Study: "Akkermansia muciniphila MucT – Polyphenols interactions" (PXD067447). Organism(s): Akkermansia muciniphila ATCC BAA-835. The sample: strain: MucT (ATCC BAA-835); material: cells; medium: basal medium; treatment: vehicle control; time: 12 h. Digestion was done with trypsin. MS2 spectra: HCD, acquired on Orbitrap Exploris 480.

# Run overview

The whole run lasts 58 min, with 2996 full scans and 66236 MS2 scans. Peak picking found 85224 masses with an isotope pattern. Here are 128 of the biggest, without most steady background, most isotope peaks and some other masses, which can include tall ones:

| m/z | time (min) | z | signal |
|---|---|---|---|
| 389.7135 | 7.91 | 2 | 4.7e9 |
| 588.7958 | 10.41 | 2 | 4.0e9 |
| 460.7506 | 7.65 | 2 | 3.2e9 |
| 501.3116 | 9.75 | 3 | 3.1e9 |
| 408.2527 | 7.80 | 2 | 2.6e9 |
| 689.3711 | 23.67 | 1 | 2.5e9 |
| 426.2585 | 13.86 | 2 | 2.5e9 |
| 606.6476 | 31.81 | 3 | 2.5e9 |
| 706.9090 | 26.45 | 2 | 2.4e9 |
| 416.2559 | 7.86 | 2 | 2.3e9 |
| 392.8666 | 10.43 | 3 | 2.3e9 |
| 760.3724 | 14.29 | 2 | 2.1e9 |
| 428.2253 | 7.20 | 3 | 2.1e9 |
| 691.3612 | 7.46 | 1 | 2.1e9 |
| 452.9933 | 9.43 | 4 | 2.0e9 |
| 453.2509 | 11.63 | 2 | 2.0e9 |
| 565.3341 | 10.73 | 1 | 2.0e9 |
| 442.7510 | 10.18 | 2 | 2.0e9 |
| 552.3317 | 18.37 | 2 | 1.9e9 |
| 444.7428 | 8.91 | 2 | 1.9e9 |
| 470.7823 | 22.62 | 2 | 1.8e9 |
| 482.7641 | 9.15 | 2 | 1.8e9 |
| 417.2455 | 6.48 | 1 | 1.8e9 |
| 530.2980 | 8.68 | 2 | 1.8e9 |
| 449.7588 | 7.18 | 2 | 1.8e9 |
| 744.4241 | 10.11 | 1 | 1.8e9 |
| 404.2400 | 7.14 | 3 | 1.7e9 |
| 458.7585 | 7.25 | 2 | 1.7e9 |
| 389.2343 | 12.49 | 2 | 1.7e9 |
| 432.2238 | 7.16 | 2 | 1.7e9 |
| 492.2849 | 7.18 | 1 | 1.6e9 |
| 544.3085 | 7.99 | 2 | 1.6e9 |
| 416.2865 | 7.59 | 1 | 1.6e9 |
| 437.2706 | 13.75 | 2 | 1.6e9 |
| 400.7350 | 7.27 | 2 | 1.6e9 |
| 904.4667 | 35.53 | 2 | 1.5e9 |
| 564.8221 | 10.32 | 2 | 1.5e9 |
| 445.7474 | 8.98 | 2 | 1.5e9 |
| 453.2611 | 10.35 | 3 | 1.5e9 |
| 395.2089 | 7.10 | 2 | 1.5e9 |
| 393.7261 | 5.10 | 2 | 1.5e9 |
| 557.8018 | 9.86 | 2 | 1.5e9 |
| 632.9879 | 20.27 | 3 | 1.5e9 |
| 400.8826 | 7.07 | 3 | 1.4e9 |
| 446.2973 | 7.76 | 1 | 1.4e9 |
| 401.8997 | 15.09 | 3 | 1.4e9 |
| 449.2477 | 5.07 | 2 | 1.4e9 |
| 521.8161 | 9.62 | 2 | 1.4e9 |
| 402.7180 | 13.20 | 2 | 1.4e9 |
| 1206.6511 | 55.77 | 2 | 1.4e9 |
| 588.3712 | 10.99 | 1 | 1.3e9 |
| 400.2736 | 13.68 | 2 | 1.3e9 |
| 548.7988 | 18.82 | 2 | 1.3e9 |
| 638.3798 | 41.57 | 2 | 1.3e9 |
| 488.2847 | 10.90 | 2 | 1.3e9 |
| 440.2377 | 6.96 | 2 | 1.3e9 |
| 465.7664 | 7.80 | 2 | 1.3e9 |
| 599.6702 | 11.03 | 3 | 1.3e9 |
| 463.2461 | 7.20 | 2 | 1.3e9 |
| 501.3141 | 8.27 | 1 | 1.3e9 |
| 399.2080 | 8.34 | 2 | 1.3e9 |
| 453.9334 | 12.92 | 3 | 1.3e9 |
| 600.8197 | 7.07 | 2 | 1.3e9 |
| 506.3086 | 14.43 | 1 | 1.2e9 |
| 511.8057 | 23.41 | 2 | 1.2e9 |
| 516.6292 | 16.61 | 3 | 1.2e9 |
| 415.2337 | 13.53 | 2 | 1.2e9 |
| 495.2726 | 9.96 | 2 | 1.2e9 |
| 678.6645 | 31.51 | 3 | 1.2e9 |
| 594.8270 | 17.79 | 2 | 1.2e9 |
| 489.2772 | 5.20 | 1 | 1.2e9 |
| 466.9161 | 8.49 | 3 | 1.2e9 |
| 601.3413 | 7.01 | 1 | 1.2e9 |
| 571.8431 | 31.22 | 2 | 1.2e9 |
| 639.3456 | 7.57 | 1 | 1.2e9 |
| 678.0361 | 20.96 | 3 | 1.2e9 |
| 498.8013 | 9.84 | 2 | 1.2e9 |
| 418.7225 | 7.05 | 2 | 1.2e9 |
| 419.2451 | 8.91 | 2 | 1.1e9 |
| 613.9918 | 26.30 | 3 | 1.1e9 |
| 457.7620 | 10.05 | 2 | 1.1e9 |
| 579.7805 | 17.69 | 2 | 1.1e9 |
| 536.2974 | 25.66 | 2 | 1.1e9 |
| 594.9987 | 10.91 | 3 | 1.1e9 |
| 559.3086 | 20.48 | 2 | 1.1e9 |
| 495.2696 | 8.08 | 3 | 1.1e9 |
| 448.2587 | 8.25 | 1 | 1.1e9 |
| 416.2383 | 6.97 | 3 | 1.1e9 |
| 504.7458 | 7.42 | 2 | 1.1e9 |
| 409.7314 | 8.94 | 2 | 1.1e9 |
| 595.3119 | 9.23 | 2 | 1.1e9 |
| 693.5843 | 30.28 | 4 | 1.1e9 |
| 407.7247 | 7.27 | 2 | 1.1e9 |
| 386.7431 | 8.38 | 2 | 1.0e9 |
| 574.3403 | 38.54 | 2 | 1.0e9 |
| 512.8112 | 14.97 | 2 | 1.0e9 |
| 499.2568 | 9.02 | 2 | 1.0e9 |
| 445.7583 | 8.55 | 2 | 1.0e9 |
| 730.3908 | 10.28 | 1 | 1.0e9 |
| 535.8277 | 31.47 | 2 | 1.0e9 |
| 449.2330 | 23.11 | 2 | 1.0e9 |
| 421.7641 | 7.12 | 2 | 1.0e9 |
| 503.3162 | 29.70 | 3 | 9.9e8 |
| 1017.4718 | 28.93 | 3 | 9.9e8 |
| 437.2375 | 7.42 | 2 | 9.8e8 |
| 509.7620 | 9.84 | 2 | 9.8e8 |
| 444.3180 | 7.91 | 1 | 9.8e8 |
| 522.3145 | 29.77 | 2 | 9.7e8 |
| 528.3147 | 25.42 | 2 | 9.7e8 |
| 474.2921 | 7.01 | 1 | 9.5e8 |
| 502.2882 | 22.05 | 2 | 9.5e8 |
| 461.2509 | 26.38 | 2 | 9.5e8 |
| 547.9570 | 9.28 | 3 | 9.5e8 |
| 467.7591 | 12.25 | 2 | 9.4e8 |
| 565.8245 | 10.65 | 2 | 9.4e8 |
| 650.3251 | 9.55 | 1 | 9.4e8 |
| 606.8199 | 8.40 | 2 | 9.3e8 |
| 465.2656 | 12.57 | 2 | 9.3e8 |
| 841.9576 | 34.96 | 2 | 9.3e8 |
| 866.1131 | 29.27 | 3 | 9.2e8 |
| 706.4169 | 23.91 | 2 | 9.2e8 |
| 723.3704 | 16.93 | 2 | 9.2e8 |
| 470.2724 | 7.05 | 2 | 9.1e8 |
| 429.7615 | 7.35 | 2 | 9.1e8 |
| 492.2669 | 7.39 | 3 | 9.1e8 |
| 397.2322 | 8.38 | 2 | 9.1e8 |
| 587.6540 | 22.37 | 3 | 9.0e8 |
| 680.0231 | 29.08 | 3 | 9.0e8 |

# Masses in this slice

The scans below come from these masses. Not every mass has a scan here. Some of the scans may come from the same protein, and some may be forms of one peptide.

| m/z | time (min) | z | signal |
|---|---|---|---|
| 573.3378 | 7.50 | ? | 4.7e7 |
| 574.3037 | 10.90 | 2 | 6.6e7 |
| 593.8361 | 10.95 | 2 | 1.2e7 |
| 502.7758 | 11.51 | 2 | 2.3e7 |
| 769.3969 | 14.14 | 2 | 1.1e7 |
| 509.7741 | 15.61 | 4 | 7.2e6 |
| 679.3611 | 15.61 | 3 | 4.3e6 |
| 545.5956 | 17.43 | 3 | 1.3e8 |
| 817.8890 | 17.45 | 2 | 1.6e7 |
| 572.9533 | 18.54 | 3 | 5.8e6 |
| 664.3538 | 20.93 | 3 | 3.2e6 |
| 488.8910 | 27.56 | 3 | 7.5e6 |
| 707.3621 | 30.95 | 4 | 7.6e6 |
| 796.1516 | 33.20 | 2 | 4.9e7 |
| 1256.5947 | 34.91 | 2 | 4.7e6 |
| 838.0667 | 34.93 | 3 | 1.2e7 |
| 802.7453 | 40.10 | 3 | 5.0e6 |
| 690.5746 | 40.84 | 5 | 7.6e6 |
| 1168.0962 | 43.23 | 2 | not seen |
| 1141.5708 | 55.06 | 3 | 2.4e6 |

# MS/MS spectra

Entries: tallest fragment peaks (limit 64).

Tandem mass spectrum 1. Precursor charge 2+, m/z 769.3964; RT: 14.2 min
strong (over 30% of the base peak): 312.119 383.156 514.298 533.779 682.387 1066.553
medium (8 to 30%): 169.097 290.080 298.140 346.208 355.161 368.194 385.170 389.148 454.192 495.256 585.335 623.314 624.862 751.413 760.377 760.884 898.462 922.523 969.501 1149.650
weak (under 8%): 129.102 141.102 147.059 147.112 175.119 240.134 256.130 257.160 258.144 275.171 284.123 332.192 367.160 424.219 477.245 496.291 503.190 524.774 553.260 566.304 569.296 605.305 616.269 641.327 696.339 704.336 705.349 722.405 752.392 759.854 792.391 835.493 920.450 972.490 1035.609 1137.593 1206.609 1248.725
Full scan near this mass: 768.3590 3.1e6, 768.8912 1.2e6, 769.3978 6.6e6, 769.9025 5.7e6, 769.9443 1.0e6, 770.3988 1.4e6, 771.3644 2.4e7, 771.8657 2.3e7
Best candidate: C[Propionamide]DVNISLRPHGQK
Match confidence: 75%
Protein: Aspartyl/glutamyl-tRNA(Asn/Gln) amidotransferase subunit B (gatB, B2UMA7), if the peptide is right
Fragment matches:
- 922.523: y(8)
- 623.314: b(11)-H2O++
- 760.884: p-NH3++
- 290.080: b(2)
- 624.862: y(11)++
- 1149.650: y(10)
- 389.148: b(3)
- 972.490: b(8)
- 275.171: y(2)
- 503.190: b(4)
- 1035.609: y(9)
- 566.304: y(5)
- 696.339: b(12)++
- 129.102: y(1)-H2O
- 147.112: y(1)
- 332.192: y(3)
- 147.059: a(1)
- 722.405: y(6)
- 257.160: y(2)-H2O
- 835.493: y(7)
- 258.144: y(2)-NH3
- 1206.609: b(10)
- 1248.725: y(11)
- 616.269: b(5)

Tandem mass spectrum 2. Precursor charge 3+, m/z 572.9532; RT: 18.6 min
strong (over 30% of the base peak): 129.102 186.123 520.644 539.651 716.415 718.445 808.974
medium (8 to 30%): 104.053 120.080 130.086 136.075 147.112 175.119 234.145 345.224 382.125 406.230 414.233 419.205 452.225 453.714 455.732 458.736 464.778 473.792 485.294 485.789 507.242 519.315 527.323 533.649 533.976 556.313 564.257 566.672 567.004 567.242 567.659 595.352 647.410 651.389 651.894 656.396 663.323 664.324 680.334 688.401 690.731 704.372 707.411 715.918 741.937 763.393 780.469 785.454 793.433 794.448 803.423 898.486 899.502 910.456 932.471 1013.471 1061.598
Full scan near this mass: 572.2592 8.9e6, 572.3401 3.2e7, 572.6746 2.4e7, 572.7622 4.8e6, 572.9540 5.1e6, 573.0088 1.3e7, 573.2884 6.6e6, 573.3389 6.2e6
Best candidate: ITHHANYSLIDYNR
Match confidence: 90%
Protein: Aspartyl/glutamyl-tRNA(Asn/Gln) amidotransferase subunit B (gatB, B2UMA7)
Fragment matches:
- 567.242: y(4)
- 680.334: y(5)
- 175.119: y(1)
- 452.225: y(3)
- 793.433: y(6)
- 453.714: b(8)-H2O++
- 419.205: b(7)++
- 136.075: immonium Y
Another precursor seems to contribute: VGKELKDQVAKLTASK/3 at m/z 572.34, with y(1) 147.112, y(2) 234.145, y(4) 406.230, b(4) 414.233, y(5) 519.315, y(6) 647.410, y(7) 718.445

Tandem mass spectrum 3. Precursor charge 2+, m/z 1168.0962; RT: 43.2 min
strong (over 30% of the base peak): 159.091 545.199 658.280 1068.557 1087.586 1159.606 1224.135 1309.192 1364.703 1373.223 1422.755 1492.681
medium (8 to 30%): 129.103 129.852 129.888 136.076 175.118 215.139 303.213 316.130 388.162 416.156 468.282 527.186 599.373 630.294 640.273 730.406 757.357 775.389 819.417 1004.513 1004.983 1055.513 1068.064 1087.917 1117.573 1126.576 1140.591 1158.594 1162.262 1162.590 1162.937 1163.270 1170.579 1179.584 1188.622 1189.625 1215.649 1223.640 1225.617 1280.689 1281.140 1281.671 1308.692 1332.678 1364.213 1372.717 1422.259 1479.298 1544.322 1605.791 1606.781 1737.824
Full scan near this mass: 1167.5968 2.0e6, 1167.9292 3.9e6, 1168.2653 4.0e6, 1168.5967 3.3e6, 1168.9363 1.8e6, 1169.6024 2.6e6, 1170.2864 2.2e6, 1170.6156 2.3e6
Best candidate: TLLTGLMLGCSSPEISQWDRK
Match confidence: 90%
Protein: Aspartyl/glutamyl-tRNA(Asn/Gln) amidotransferase subunit B (gatB, B2UMA7)
Fragment matches:
- 1159.606: b(12)-H2O
- 159.091: immonium W
- 1492.681: y(13)
- 1158.594: y(9)
- 129.103: y(1)-H2O
- 1606.781: y(14) isotope
- 215.139: b(2)
- 1332.678: y(11)
- 1605.791: y(14)
- 819.417: y(6)
- 1117.573: y(20)++
- 303.213: y(2)
- 468.282: b(5)-H2O
- 730.406: b(7)
- 1140.591: y(9)-H2O
- 599.373: b(6)

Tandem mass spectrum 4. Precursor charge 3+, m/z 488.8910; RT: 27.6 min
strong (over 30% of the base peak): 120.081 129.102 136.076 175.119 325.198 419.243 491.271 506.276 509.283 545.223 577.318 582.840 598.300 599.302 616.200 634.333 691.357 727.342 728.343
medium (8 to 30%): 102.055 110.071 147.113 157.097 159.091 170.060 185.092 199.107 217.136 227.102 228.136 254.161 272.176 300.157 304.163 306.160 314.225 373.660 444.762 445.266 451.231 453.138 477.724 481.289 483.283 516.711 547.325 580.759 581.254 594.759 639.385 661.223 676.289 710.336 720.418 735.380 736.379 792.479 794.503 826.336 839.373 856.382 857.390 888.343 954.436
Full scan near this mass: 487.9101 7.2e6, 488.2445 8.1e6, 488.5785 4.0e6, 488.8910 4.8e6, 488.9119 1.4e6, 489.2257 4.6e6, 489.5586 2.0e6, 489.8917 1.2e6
Best candidate: WDDERGESAIMR
Match confidence: 40%
Protein: a variant or close relative of Aspartyl/glutamyl-tRNA(Asn/Gln) amidotransferase subunit B (gatB, B2UMA7), if the peptide is right
Fragment matches:
- 175.119: y(1)
- 419.243: y(3)
- 577.318: y(5)
- 306.160: y(2)
- 888.343: b(7)
- 102.055: immonium E
- 159.091: immonium W
Another precursor seems to contribute: RPAPSPEEFFER/3 at m/z 487.91, with b(2) 254.161, y(2) 304.163, b(3) 325.198, y(3) 451.231, b(5) 509.283, y(4) 598.300, y(5) 727.342, b(7) 735.380, y(6) 856.382

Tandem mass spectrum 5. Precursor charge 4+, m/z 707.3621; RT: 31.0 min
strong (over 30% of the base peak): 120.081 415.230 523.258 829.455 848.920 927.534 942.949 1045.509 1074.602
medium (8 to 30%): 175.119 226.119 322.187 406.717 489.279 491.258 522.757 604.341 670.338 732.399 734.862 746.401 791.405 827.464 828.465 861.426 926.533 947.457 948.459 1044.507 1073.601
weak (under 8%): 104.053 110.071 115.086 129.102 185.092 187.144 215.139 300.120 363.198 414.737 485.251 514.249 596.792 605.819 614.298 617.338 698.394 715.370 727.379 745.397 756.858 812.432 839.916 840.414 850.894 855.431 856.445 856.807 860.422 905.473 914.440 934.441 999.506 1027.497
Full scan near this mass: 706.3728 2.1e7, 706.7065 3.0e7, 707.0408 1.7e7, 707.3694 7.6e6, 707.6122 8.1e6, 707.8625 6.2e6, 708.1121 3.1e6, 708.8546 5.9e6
Best candidate: ALHYEIQRQAEELDMGIPQIQSTR
Match confidence: 99%
Protein: Aspartyl/glutamyl-tRNA(Asn/Gln) amidotransferase subunit B (gatB, B2UMA7)
Fragment matches:
- 829.455: y(7)
- 415.230: y(7)++
- 848.920: b(14)++
- 942.949: b(16)++
- 734.862: b(12)++
- 604.341: y(5)
- 226.119: internal PQ
- 732.399: y(6)
- 491.258: y(4)
- 322.187: b(3)
- 406.717: y(7)-NH3++
- 791.405: b(13)++
- 175.119: y(1)
- 670.338: b(11)++
- 104.053: immonium M
- 914.440: b(15)++
- 110.071: immonium H
- 614.298: b(5)
- 934.441: b(16)-NH3++
- 363.198: y(3)
- 840.414: b(14)-H2O++ isotope
- 839.916: b(14)-H2O++
- 605.819: b(10)++
- 855.431: b(7)
- 727.379: b(6)
- 715.370: y(6)-NH3
- 485.251: b(4)
- 812.432: y(7)-NH3
Another precursor seems to contribute: TIDRIIDVFPSDQQSQVR/3 at m/z 706.37, with b(2) 215.139, y(4) 489.279, y(5) 617.338, y(6) 745.397, b(7) 827.464, y(7) 860.422, b(8) 926.533, y(8) 947.457, y(9) 1044.507, b(9) 1073.601

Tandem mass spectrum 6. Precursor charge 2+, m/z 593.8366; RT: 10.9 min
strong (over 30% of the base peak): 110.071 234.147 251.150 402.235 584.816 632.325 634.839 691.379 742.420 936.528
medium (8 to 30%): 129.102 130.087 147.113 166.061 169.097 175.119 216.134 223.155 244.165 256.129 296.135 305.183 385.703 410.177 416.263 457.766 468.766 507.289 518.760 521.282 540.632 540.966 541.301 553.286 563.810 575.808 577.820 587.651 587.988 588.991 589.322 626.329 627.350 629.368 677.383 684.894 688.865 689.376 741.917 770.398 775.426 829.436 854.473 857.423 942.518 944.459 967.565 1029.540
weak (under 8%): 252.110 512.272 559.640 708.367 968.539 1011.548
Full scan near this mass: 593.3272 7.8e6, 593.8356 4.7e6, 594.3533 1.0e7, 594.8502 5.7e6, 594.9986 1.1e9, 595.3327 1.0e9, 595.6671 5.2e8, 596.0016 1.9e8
Best candidate: unassigned

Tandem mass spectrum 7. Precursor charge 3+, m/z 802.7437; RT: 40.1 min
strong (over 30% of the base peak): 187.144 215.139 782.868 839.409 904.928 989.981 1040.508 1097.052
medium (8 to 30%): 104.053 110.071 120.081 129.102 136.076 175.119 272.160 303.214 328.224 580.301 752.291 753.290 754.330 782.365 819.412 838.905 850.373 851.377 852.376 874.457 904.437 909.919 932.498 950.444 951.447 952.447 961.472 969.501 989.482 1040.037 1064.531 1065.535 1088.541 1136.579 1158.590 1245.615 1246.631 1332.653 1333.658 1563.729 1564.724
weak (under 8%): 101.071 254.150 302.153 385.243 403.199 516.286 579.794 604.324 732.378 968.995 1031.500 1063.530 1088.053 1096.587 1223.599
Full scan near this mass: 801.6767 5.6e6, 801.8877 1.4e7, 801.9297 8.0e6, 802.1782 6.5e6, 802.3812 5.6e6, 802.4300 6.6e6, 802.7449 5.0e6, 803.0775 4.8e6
Relative to scan 3, this peptide measures about 71.03 Da heavier. Shared peaks include that scan's b(2), y(2), y(6), y(9) and y(11). Shifted by that mass: scan 3's y(13) to 1563.729.
Best candidate: TLLTGLMLGC[Propionamide]SSPEISQWDRK
Match confidence: 75%
Protein: Aspartyl/glutamyl-tRNA(Asn/Gln) amidotransferase subunit B (gatB, B2UMA7), if the peptide is right
Fragment matches:
- 187.144: a(2)
- 215.139: b(2)
- 839.409: y(14)++ isotope
- 1158.590: y(9)
- 838.905: y(14)++
- 952.447: y(16)-NH3++
- 782.365: y(13)++
- 819.412: y(6)
- 129.102: y(1)-H2O
- 303.214: y(2)
- 272.160: internal LTG
- 1564.724: y(13) isotope
- 904.437: y(15)++
- 1333.658: y(11) isotope
- 1332.653: y(11)
- 328.224: b(3)
- 580.301: y(9)++ isotope
- 1245.615: y(10)
- 989.482: y(17)++
- 1563.729: y(13)
- 932.498: y(7)
- 104.053: immonium M
- 579.794: y(9)++
- 403.199: internal TGLM
- 604.324: y(4)
- 254.150: internal LTG-H2O
- 1031.500: y(18)-NH3++
- 732.378: y(5)
- 385.243: internal LLTG
- 302.153: internal GLM
- 101.071: immonium Q

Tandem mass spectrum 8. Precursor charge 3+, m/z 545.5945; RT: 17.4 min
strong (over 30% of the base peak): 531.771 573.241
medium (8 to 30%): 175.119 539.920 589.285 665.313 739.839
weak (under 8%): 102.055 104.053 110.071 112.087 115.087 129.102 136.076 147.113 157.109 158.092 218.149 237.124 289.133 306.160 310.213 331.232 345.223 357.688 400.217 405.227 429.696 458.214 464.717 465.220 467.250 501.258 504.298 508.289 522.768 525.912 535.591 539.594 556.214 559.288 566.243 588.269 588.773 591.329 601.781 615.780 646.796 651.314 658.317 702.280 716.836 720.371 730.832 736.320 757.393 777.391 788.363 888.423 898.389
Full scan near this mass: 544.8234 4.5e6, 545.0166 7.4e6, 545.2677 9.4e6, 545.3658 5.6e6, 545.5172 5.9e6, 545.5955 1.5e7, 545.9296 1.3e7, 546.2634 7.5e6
Best candidate: RWDDERGESVVMR
Match confidence: 99%
Protein: Aspartyl/glutamyl-tRNA(Asn/Gln) amidotransferase subunit B (gatB, B2UMA7)
Fragment matches:
- 531.771: y(9)++
- 573.241: b(4)
- 539.920: p-NH3+++
- 175.119: y(1)
- 665.313: b(11)++
- 589.285: y(10)++
- 739.839: y(12)++
- 467.250: y(8)++
- 458.214: b(3)
- 777.391: y(7)
- 591.329: y(5)
- 730.832: b(12)++
- 556.214: b(4)-NH3
- 615.780: b(10)++
- 522.768: y(9)-H2O++
- 429.696: b(6)++
- 405.227: y(3)
- 646.796: y(11)++
- 289.133: y(2)-NH3
- 702.280: b(5)
- 157.109: y(1)-H2O
- 158.092: y(1)-NH3
- 112.087: immonium R-NH3
- 539.594: p-H2O+++
- 504.298: y(4)
- 566.243: b(9)++
- 104.053: immonium M
- 102.055: immonium E
- 720.371: y(6)
- 306.160: y(2)

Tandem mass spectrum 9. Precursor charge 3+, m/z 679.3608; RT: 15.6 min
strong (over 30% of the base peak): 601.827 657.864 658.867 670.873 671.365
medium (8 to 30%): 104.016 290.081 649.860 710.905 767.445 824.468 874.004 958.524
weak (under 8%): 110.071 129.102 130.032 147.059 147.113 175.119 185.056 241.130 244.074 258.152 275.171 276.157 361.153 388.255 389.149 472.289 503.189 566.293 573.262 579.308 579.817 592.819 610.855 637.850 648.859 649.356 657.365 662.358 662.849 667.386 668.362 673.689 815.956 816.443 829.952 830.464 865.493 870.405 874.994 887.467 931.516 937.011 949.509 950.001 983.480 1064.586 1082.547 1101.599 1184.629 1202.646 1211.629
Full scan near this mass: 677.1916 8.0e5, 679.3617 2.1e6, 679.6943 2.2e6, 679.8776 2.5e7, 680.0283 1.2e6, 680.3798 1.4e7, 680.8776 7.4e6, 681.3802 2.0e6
Best candidate: C[Propionamide]DVNISLRPHGQKELGAK
Match confidence: 90%
Protein: Aspartyl/glutamyl-tRNA(Asn/Gln) amidotransferase subunit B (gatB, B2UMA7)
Fragment matches:
- 824.468: y(15)++
- 710.905: y(13)++
- 874.004: y(16)++
- 290.081: b(2)
- 767.445: y(14)++
- 129.102: y(1)-H2O
- 147.059: a(1)
- 931.516: y(17)++
- 389.149: b(3)
- 673.689: p-NH3+++
- 147.113: y(1)
- 503.189: b(4)
- 388.255: y(4)
- 110.071: immonium H
- 1064.586: y(10)
- 667.386: y(12)++
- 815.956: y(15)-NH3++
- 275.171: y(3)
- 361.153: a(3)
- 865.493: y(16)-NH3++

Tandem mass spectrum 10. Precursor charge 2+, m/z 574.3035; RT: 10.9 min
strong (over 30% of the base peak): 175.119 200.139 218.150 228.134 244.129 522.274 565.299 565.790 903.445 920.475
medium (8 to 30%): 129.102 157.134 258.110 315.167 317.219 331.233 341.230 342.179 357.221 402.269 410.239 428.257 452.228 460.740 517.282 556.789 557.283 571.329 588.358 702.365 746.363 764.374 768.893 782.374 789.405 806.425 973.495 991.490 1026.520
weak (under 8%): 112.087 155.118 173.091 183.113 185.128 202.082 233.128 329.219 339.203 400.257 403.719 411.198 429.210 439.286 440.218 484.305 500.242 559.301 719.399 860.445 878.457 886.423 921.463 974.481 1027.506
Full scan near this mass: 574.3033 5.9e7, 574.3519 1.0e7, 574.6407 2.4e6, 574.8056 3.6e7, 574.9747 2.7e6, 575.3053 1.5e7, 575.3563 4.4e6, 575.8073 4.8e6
Best candidate: NINSMSAVRR
Match confidence: 50%
Competing matches: NLNSMSAVRR (confidence 50%)
Protein: Aspartyl/glutamyl-tRNA(Asn/Gln) amidotransferase subunit B (gatB, B2UMA7)
Fragment matches (best match):
- 200.139: a(2)
- 565.790: p-NH3++
- 903.445: y(8)-NH3
- 175.119: y(1)
- 920.475: y(8)
- 565.299: p-H2O++
- 228.134: b(2)
- 460.740: y(8)++
- 973.495: b(9)
- 789.405: y(7)-NH3
- 517.282: y(9)++
- 588.358: y(5)
- 571.329: y(5)-NH3
- 806.425: y(7)
- 702.365: y(6)-NH3
- 315.167: internal INS
- 452.228: y(8)-NH3++
- 342.179: b(3)
- 429.210: b(4)
- 403.719: y(7)++
- 112.087: immonium R-NH3
- 719.399: y(6)
- 411.198: b(4)-H2O
- 202.082: internal NS

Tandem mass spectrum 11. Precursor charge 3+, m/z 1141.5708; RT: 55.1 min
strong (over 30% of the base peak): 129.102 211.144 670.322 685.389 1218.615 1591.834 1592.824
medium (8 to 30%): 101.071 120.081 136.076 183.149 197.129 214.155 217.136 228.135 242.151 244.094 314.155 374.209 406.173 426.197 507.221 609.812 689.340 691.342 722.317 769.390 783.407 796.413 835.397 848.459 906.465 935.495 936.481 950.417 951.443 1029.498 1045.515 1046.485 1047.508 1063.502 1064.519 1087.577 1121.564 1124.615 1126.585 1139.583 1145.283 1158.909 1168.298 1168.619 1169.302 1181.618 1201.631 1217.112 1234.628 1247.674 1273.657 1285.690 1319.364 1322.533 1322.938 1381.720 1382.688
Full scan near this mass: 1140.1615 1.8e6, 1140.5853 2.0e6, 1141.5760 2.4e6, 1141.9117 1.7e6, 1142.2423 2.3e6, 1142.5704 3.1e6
Best candidate: NYQTSQLDLPLCLGGEVPLYPWSYPNDVIK
Match confidence: 90%
Protein: Aspartyl/glutamyl-tRNA(Asn/Gln) amidotransferase subunit B (gatB, B2UMA7)
Fragment matches:
- 1218.615: y(10)
- 129.102: y(1)-H2O
- 685.389: y(6)
- 1591.834: y(13)
- 1063.502: b(9)
- 374.209: internal PLY
- 1046.485: b(9)-NH3
- 796.413: y(13)++
- 609.812: y(10)++
- 935.495: y(8)
- 950.417: b(8)
- 136.076: immonium Y
- 835.397: b(7)
- 848.459: y(7)
- 1045.515: b(9)-H2O
- 1121.564: y(9)
- 691.342: y(11)++
- 314.155: internal PLC
- 101.071: immonium Q
- 244.094: internal GGE
- 406.173: b(3)
- 1273.657: b(11)
- 507.221: b(4)
- 722.317: b(6)
- 228.135: internal LGG
- 426.197: internal PNDV

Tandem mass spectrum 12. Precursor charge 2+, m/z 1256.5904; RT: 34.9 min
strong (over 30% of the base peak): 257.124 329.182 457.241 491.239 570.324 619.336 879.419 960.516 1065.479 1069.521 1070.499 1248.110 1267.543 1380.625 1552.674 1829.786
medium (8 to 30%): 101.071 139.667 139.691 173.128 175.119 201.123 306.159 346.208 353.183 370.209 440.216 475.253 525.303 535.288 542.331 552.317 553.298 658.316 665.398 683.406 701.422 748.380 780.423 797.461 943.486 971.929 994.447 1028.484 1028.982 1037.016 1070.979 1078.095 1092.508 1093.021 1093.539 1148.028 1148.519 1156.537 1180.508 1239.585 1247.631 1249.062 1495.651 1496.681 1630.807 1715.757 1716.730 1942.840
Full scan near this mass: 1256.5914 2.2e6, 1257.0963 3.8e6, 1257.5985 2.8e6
Best candidate: SLQQILNYGDISDADMEKGQMR
Match confidence: 99%
Protein: Aspartyl/glutamyl-tRNA(Asn/Gln) amidotransferase subunit B (gatB, B2UMA7)
Fragment matches:
- 457.241: b(4)
- 570.324: b(5)
- 1552.674: y(14)
- 1065.479: y(9)
- 1267.543: y(11)
- 879.419: y(7)
- 491.239: y(4)
- 257.124: internal QQ
- 1380.625: y(12)
- 329.182: b(3)
- 1829.786: y(16)
- 960.516: b(8)
- 619.336: y(5)
- 683.406: b(6)
- 553.298: b(5)-NH3
- 101.071: immonium Q
- 1028.982: y(18)++ isotope
- 1180.508: y(10)
- 542.331: a(5)
- 175.119: y(1)
- 370.209: internal LQQ
- 552.317: b(5)-H2O
- 971.929: y(17)++
- 1028.484: y(18)++
- 994.447: y(8)
- 748.380: y(6)
- 797.461: b(7)
- 440.216: b(4)-NH3
- 173.128: a(2)
- 780.423: b(7)-NH3
- 943.486: b(8)-NH3
- 1156.537: y(20)++
- 306.159: y(2)
- 1495.651: y(13)
- 1092.508: y(19)++
- 201.123: b(2)
- 665.398: b(6)-H2O
- 1148.028: y(20)-NH3++

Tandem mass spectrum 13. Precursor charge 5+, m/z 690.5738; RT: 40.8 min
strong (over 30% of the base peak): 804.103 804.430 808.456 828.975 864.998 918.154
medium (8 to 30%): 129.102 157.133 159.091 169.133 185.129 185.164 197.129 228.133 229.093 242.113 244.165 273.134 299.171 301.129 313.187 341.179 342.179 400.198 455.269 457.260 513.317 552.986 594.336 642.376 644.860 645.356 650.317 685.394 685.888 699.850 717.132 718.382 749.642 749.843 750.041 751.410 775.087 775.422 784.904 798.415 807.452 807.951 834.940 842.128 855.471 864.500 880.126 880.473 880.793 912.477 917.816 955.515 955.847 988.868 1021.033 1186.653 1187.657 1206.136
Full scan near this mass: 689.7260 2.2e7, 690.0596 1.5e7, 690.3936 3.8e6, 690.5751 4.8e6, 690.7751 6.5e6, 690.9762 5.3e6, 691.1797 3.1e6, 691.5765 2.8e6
Best candidate: IANWVINNISAVLNEKGMRPSECPVKPEAIR
Match confidence: 55%
Protein: a variant or close relative of Aspartyl/glutamyl-tRNA(Asn/Gln) amidotransferase subunit B (gatB, B2UMA7), if the peptide is right
Fragment matches:
- 804.430: y(22)+++
- 918.154: y(25)+++
- 955.847: y(26)+++
- 842.128: y(23)+++
- 775.422: y(21)+++
- 299.171: b(3)
- 185.129: b(2)
- 157.133: a(2)
- 342.179: internal INN
- 1206.136: y(22)++
- 880.126: y(24)+++
- 798.415: y(14)-NH3++
- 1021.033: y(18)++
- 988.868: y(27)+++
- 955.515: b(26)+++
- 159.091: immonium W
- 400.198: internal NWV

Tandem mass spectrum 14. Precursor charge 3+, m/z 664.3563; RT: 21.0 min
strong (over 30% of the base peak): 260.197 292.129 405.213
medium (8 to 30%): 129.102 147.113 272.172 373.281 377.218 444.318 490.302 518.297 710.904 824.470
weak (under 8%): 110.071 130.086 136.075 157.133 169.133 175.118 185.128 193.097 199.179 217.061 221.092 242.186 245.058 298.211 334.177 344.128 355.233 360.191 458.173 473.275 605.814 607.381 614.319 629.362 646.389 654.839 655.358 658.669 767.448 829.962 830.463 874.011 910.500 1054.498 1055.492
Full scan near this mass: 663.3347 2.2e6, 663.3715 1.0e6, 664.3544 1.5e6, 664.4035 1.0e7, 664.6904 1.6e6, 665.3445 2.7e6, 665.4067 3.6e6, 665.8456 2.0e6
Best candidate: [Delta:H(2)C(2)]-CDVNISLRPHGQKELGAK
Match confidence: 35%
Protein: Aspartyl/glutamyl-tRNA(Asn/Gln) amidotransferase subunit B (gatB, B2UMA7), if the peptide is right
Fragment matches:
- 710.904: y(13)++
- 147.113: y(1)
- 129.102: y(1)-H2O
- 824.470: y(15)++
- 767.448: y(14)++
- 245.058: b(2)
- 458.173: b(4)
- 658.669: p-NH3+++
- 110.071: immonium H
- 874.011: y(16)++
- 344.128: b(3)
- 130.086: y(1)-NH3
- 830.463: y(8)
- 217.061: a(2)

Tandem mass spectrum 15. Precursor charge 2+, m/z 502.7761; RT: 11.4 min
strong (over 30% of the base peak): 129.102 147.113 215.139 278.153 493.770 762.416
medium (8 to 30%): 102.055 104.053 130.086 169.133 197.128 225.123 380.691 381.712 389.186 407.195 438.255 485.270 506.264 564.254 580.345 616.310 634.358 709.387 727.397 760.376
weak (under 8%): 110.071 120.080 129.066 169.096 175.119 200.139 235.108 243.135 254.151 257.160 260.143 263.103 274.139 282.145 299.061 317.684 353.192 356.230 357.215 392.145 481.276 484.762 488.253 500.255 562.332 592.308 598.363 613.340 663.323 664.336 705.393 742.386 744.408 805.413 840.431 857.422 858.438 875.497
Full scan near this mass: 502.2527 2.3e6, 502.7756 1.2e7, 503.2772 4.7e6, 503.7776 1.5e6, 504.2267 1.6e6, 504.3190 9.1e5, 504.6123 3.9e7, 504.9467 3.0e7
Best candidate: ELGAKVEMK
Match confidence: 99%
Protein: Aspartyl/glutamyl-tRNA(Asn/Gln) amidotransferase subunit B (gatB, B2UMA7)
Fragment matches:
- 493.770: p-H2O++
- 762.416: y(7)
- 215.139: a(2)
- 129.102: y(1)-H2O
- 278.153: y(2)
- 147.113: y(1)
- 381.712: y(7)++
- 709.387: b(7)-H2O
- 438.255: y(8)++
- 634.358: y(5)
- 506.264: y(4)
- 130.086: y(1)-NH3
- 727.397: b(7)
- 580.345: b(6)-H2O
- 225.123: b(2)-H2O
- 407.195: y(3)
- 389.186: y(3)-H2O
- 104.053: immonium M
- 102.055: a(1)
- 705.393: y(6)
- 243.135: b(2)
- 858.438: b(8)
- 840.431: b(8)-H2O
- 356.230: internal GAKV
- 488.253: y(4)-H2O
- 744.408: y(7)-H2O
- 875.497: y(8)
- 282.145: b(3)-H2O
- 257.160: internal GAK
- 317.684: y(5)++
- 260.143: y(2)-H2O
- 357.215: internal KVE
- 481.276: b(5)-H2O
- 200.139: internal AK
- 129.066: internal GA

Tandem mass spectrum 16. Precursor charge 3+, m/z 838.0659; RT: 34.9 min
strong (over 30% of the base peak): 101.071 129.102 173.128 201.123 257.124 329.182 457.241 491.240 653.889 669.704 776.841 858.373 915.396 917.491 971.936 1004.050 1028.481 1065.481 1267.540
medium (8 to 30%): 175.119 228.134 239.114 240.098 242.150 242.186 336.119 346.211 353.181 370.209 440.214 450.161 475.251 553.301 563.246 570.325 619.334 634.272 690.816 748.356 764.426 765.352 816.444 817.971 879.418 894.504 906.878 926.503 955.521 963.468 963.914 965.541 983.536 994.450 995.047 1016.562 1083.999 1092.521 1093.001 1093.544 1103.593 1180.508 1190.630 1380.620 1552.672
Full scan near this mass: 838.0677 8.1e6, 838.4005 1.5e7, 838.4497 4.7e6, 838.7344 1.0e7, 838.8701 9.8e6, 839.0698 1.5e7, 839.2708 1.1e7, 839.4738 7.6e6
The same neutral mass as scan 12, at another charge and at about the same time. The peaks in common include that scan's y(8), y(9), y(10), y(11), y(12), y(14), y(17)++ and y(18)++.
Best candidate: SLQQILNYGDISDADMEKGQMR
Match confidence: 99%
Protein: Aspartyl/glutamyl-tRNA(Asn/Gln) amidotransferase subunit B (gatB, B2UMA7)
Fragment matches:
- 971.936: y(17)++
- 915.396: y(16)++
- 173.128: a(2)
- 776.841: y(14)++
- 1267.540: y(11)
- 858.373: y(15)++
- 101.071: immonium Q
- 457.241: b(4)
- 257.124: internal QQ
- 201.123: b(2)
- 1028.481: y(18)++
- 1065.481: y(9)
- 491.240: y(4)
- 329.182: b(3)
- 879.418: y(7)
- 1083.999: y(19)-NH3++
- 570.325: b(5)
- 690.816: y(12)++
- 1180.508: y(10)
- 994.450: y(8)
- 1552.672: y(14)
- 619.334: y(5)
- 634.272: y(11)++
- 1380.620: y(12)
- 228.134: internal LN
- 906.878: y(16)-NH3++
- 440.214: y(7)++
- 450.161: internal NYGD
- 370.209: internal LQQ
- 242.150: internal LQ
- 175.119: y(1)
- 553.301: b(5)-NH3
- 336.119: internal YGD
Another precursor seems to contribute: LEDGRPLLAQGTASSVTDLLAQEK/3 at m/z 838.11, with y(4) 475.251, y(7) 816.444, b(8) 894.504, y(8) 917.491, b(9) 965.541, y(9) 1016.562, y(10) 1103.593, y(11) 1190.630

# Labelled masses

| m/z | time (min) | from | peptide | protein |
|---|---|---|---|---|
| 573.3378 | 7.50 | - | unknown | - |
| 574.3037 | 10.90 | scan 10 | NINSMSAVRR (I or L uncertain) | gatB |
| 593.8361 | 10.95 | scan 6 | unknown | - |
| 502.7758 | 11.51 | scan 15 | ELGAKVEMK | gatB |
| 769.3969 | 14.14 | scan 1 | C[Propionamide]DVNISLRPHGQK (uncertain) | gatB, if the peptide is right |
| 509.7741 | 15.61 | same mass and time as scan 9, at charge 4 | C[Propionamide]DVNISLRPHGQKELGAK | gatB |
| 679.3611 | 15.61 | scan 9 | C[Propionamide]DVNISLRPHGQKELGAK | gatB |
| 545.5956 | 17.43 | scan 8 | RWDDERGESVVMR | gatB |
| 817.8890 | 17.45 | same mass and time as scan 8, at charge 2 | RWDDERGESVVMR | gatB |
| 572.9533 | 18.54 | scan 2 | ITHHANYSLIDYNR | gatB |
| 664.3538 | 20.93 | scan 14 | [Delta:H(2)C(2)]-CDVNISLRPHGQKELGAK (only a guess) | gatB, if the peptide is right |
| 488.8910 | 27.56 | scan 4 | WDDERGESAIMR (only a guess) | a variant or close relative of gatB, if the peptide is right |
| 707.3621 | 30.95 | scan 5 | ALHYEIQRQAEELDMGIPQIQSTR | gatB |
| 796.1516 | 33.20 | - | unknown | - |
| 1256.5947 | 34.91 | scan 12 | SLQQILNYGDISDADMEKGQMR | gatB |
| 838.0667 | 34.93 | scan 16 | SLQQILNYGDISDADMEKGQMR | gatB |
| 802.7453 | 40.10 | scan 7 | TLLTGLMLGC[Propionamide]SSPEISQWDRK (uncertain) | gatB, if the peptide is right |
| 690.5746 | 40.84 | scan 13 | IANWVINNISAVLNEKGMRPSECPVKPEAIR (uncertain) | a variant or close relative of gatB, if the peptide is right |
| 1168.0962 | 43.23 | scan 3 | TLLTGLMLGCSSPEISQWDRK | gatB |
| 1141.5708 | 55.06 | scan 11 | NYQTSQLDLPLCLGGEVPLYPWSYPNDVIK | gatB |

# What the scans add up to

- Scans 2, 3, 5, 8, 9, 10, 11, 12, 15 and 16: 9 peptides of Aspartyl/glutamyl-tRNA(Asn/Gln) amidotransferase subunit B (gatB, B2UMA7). These scans cover residues 62-82, 92-121, 144-157 and 183-273 of its 488 residues. Scans 1, 4, 7, 13 and 14 may belong here too.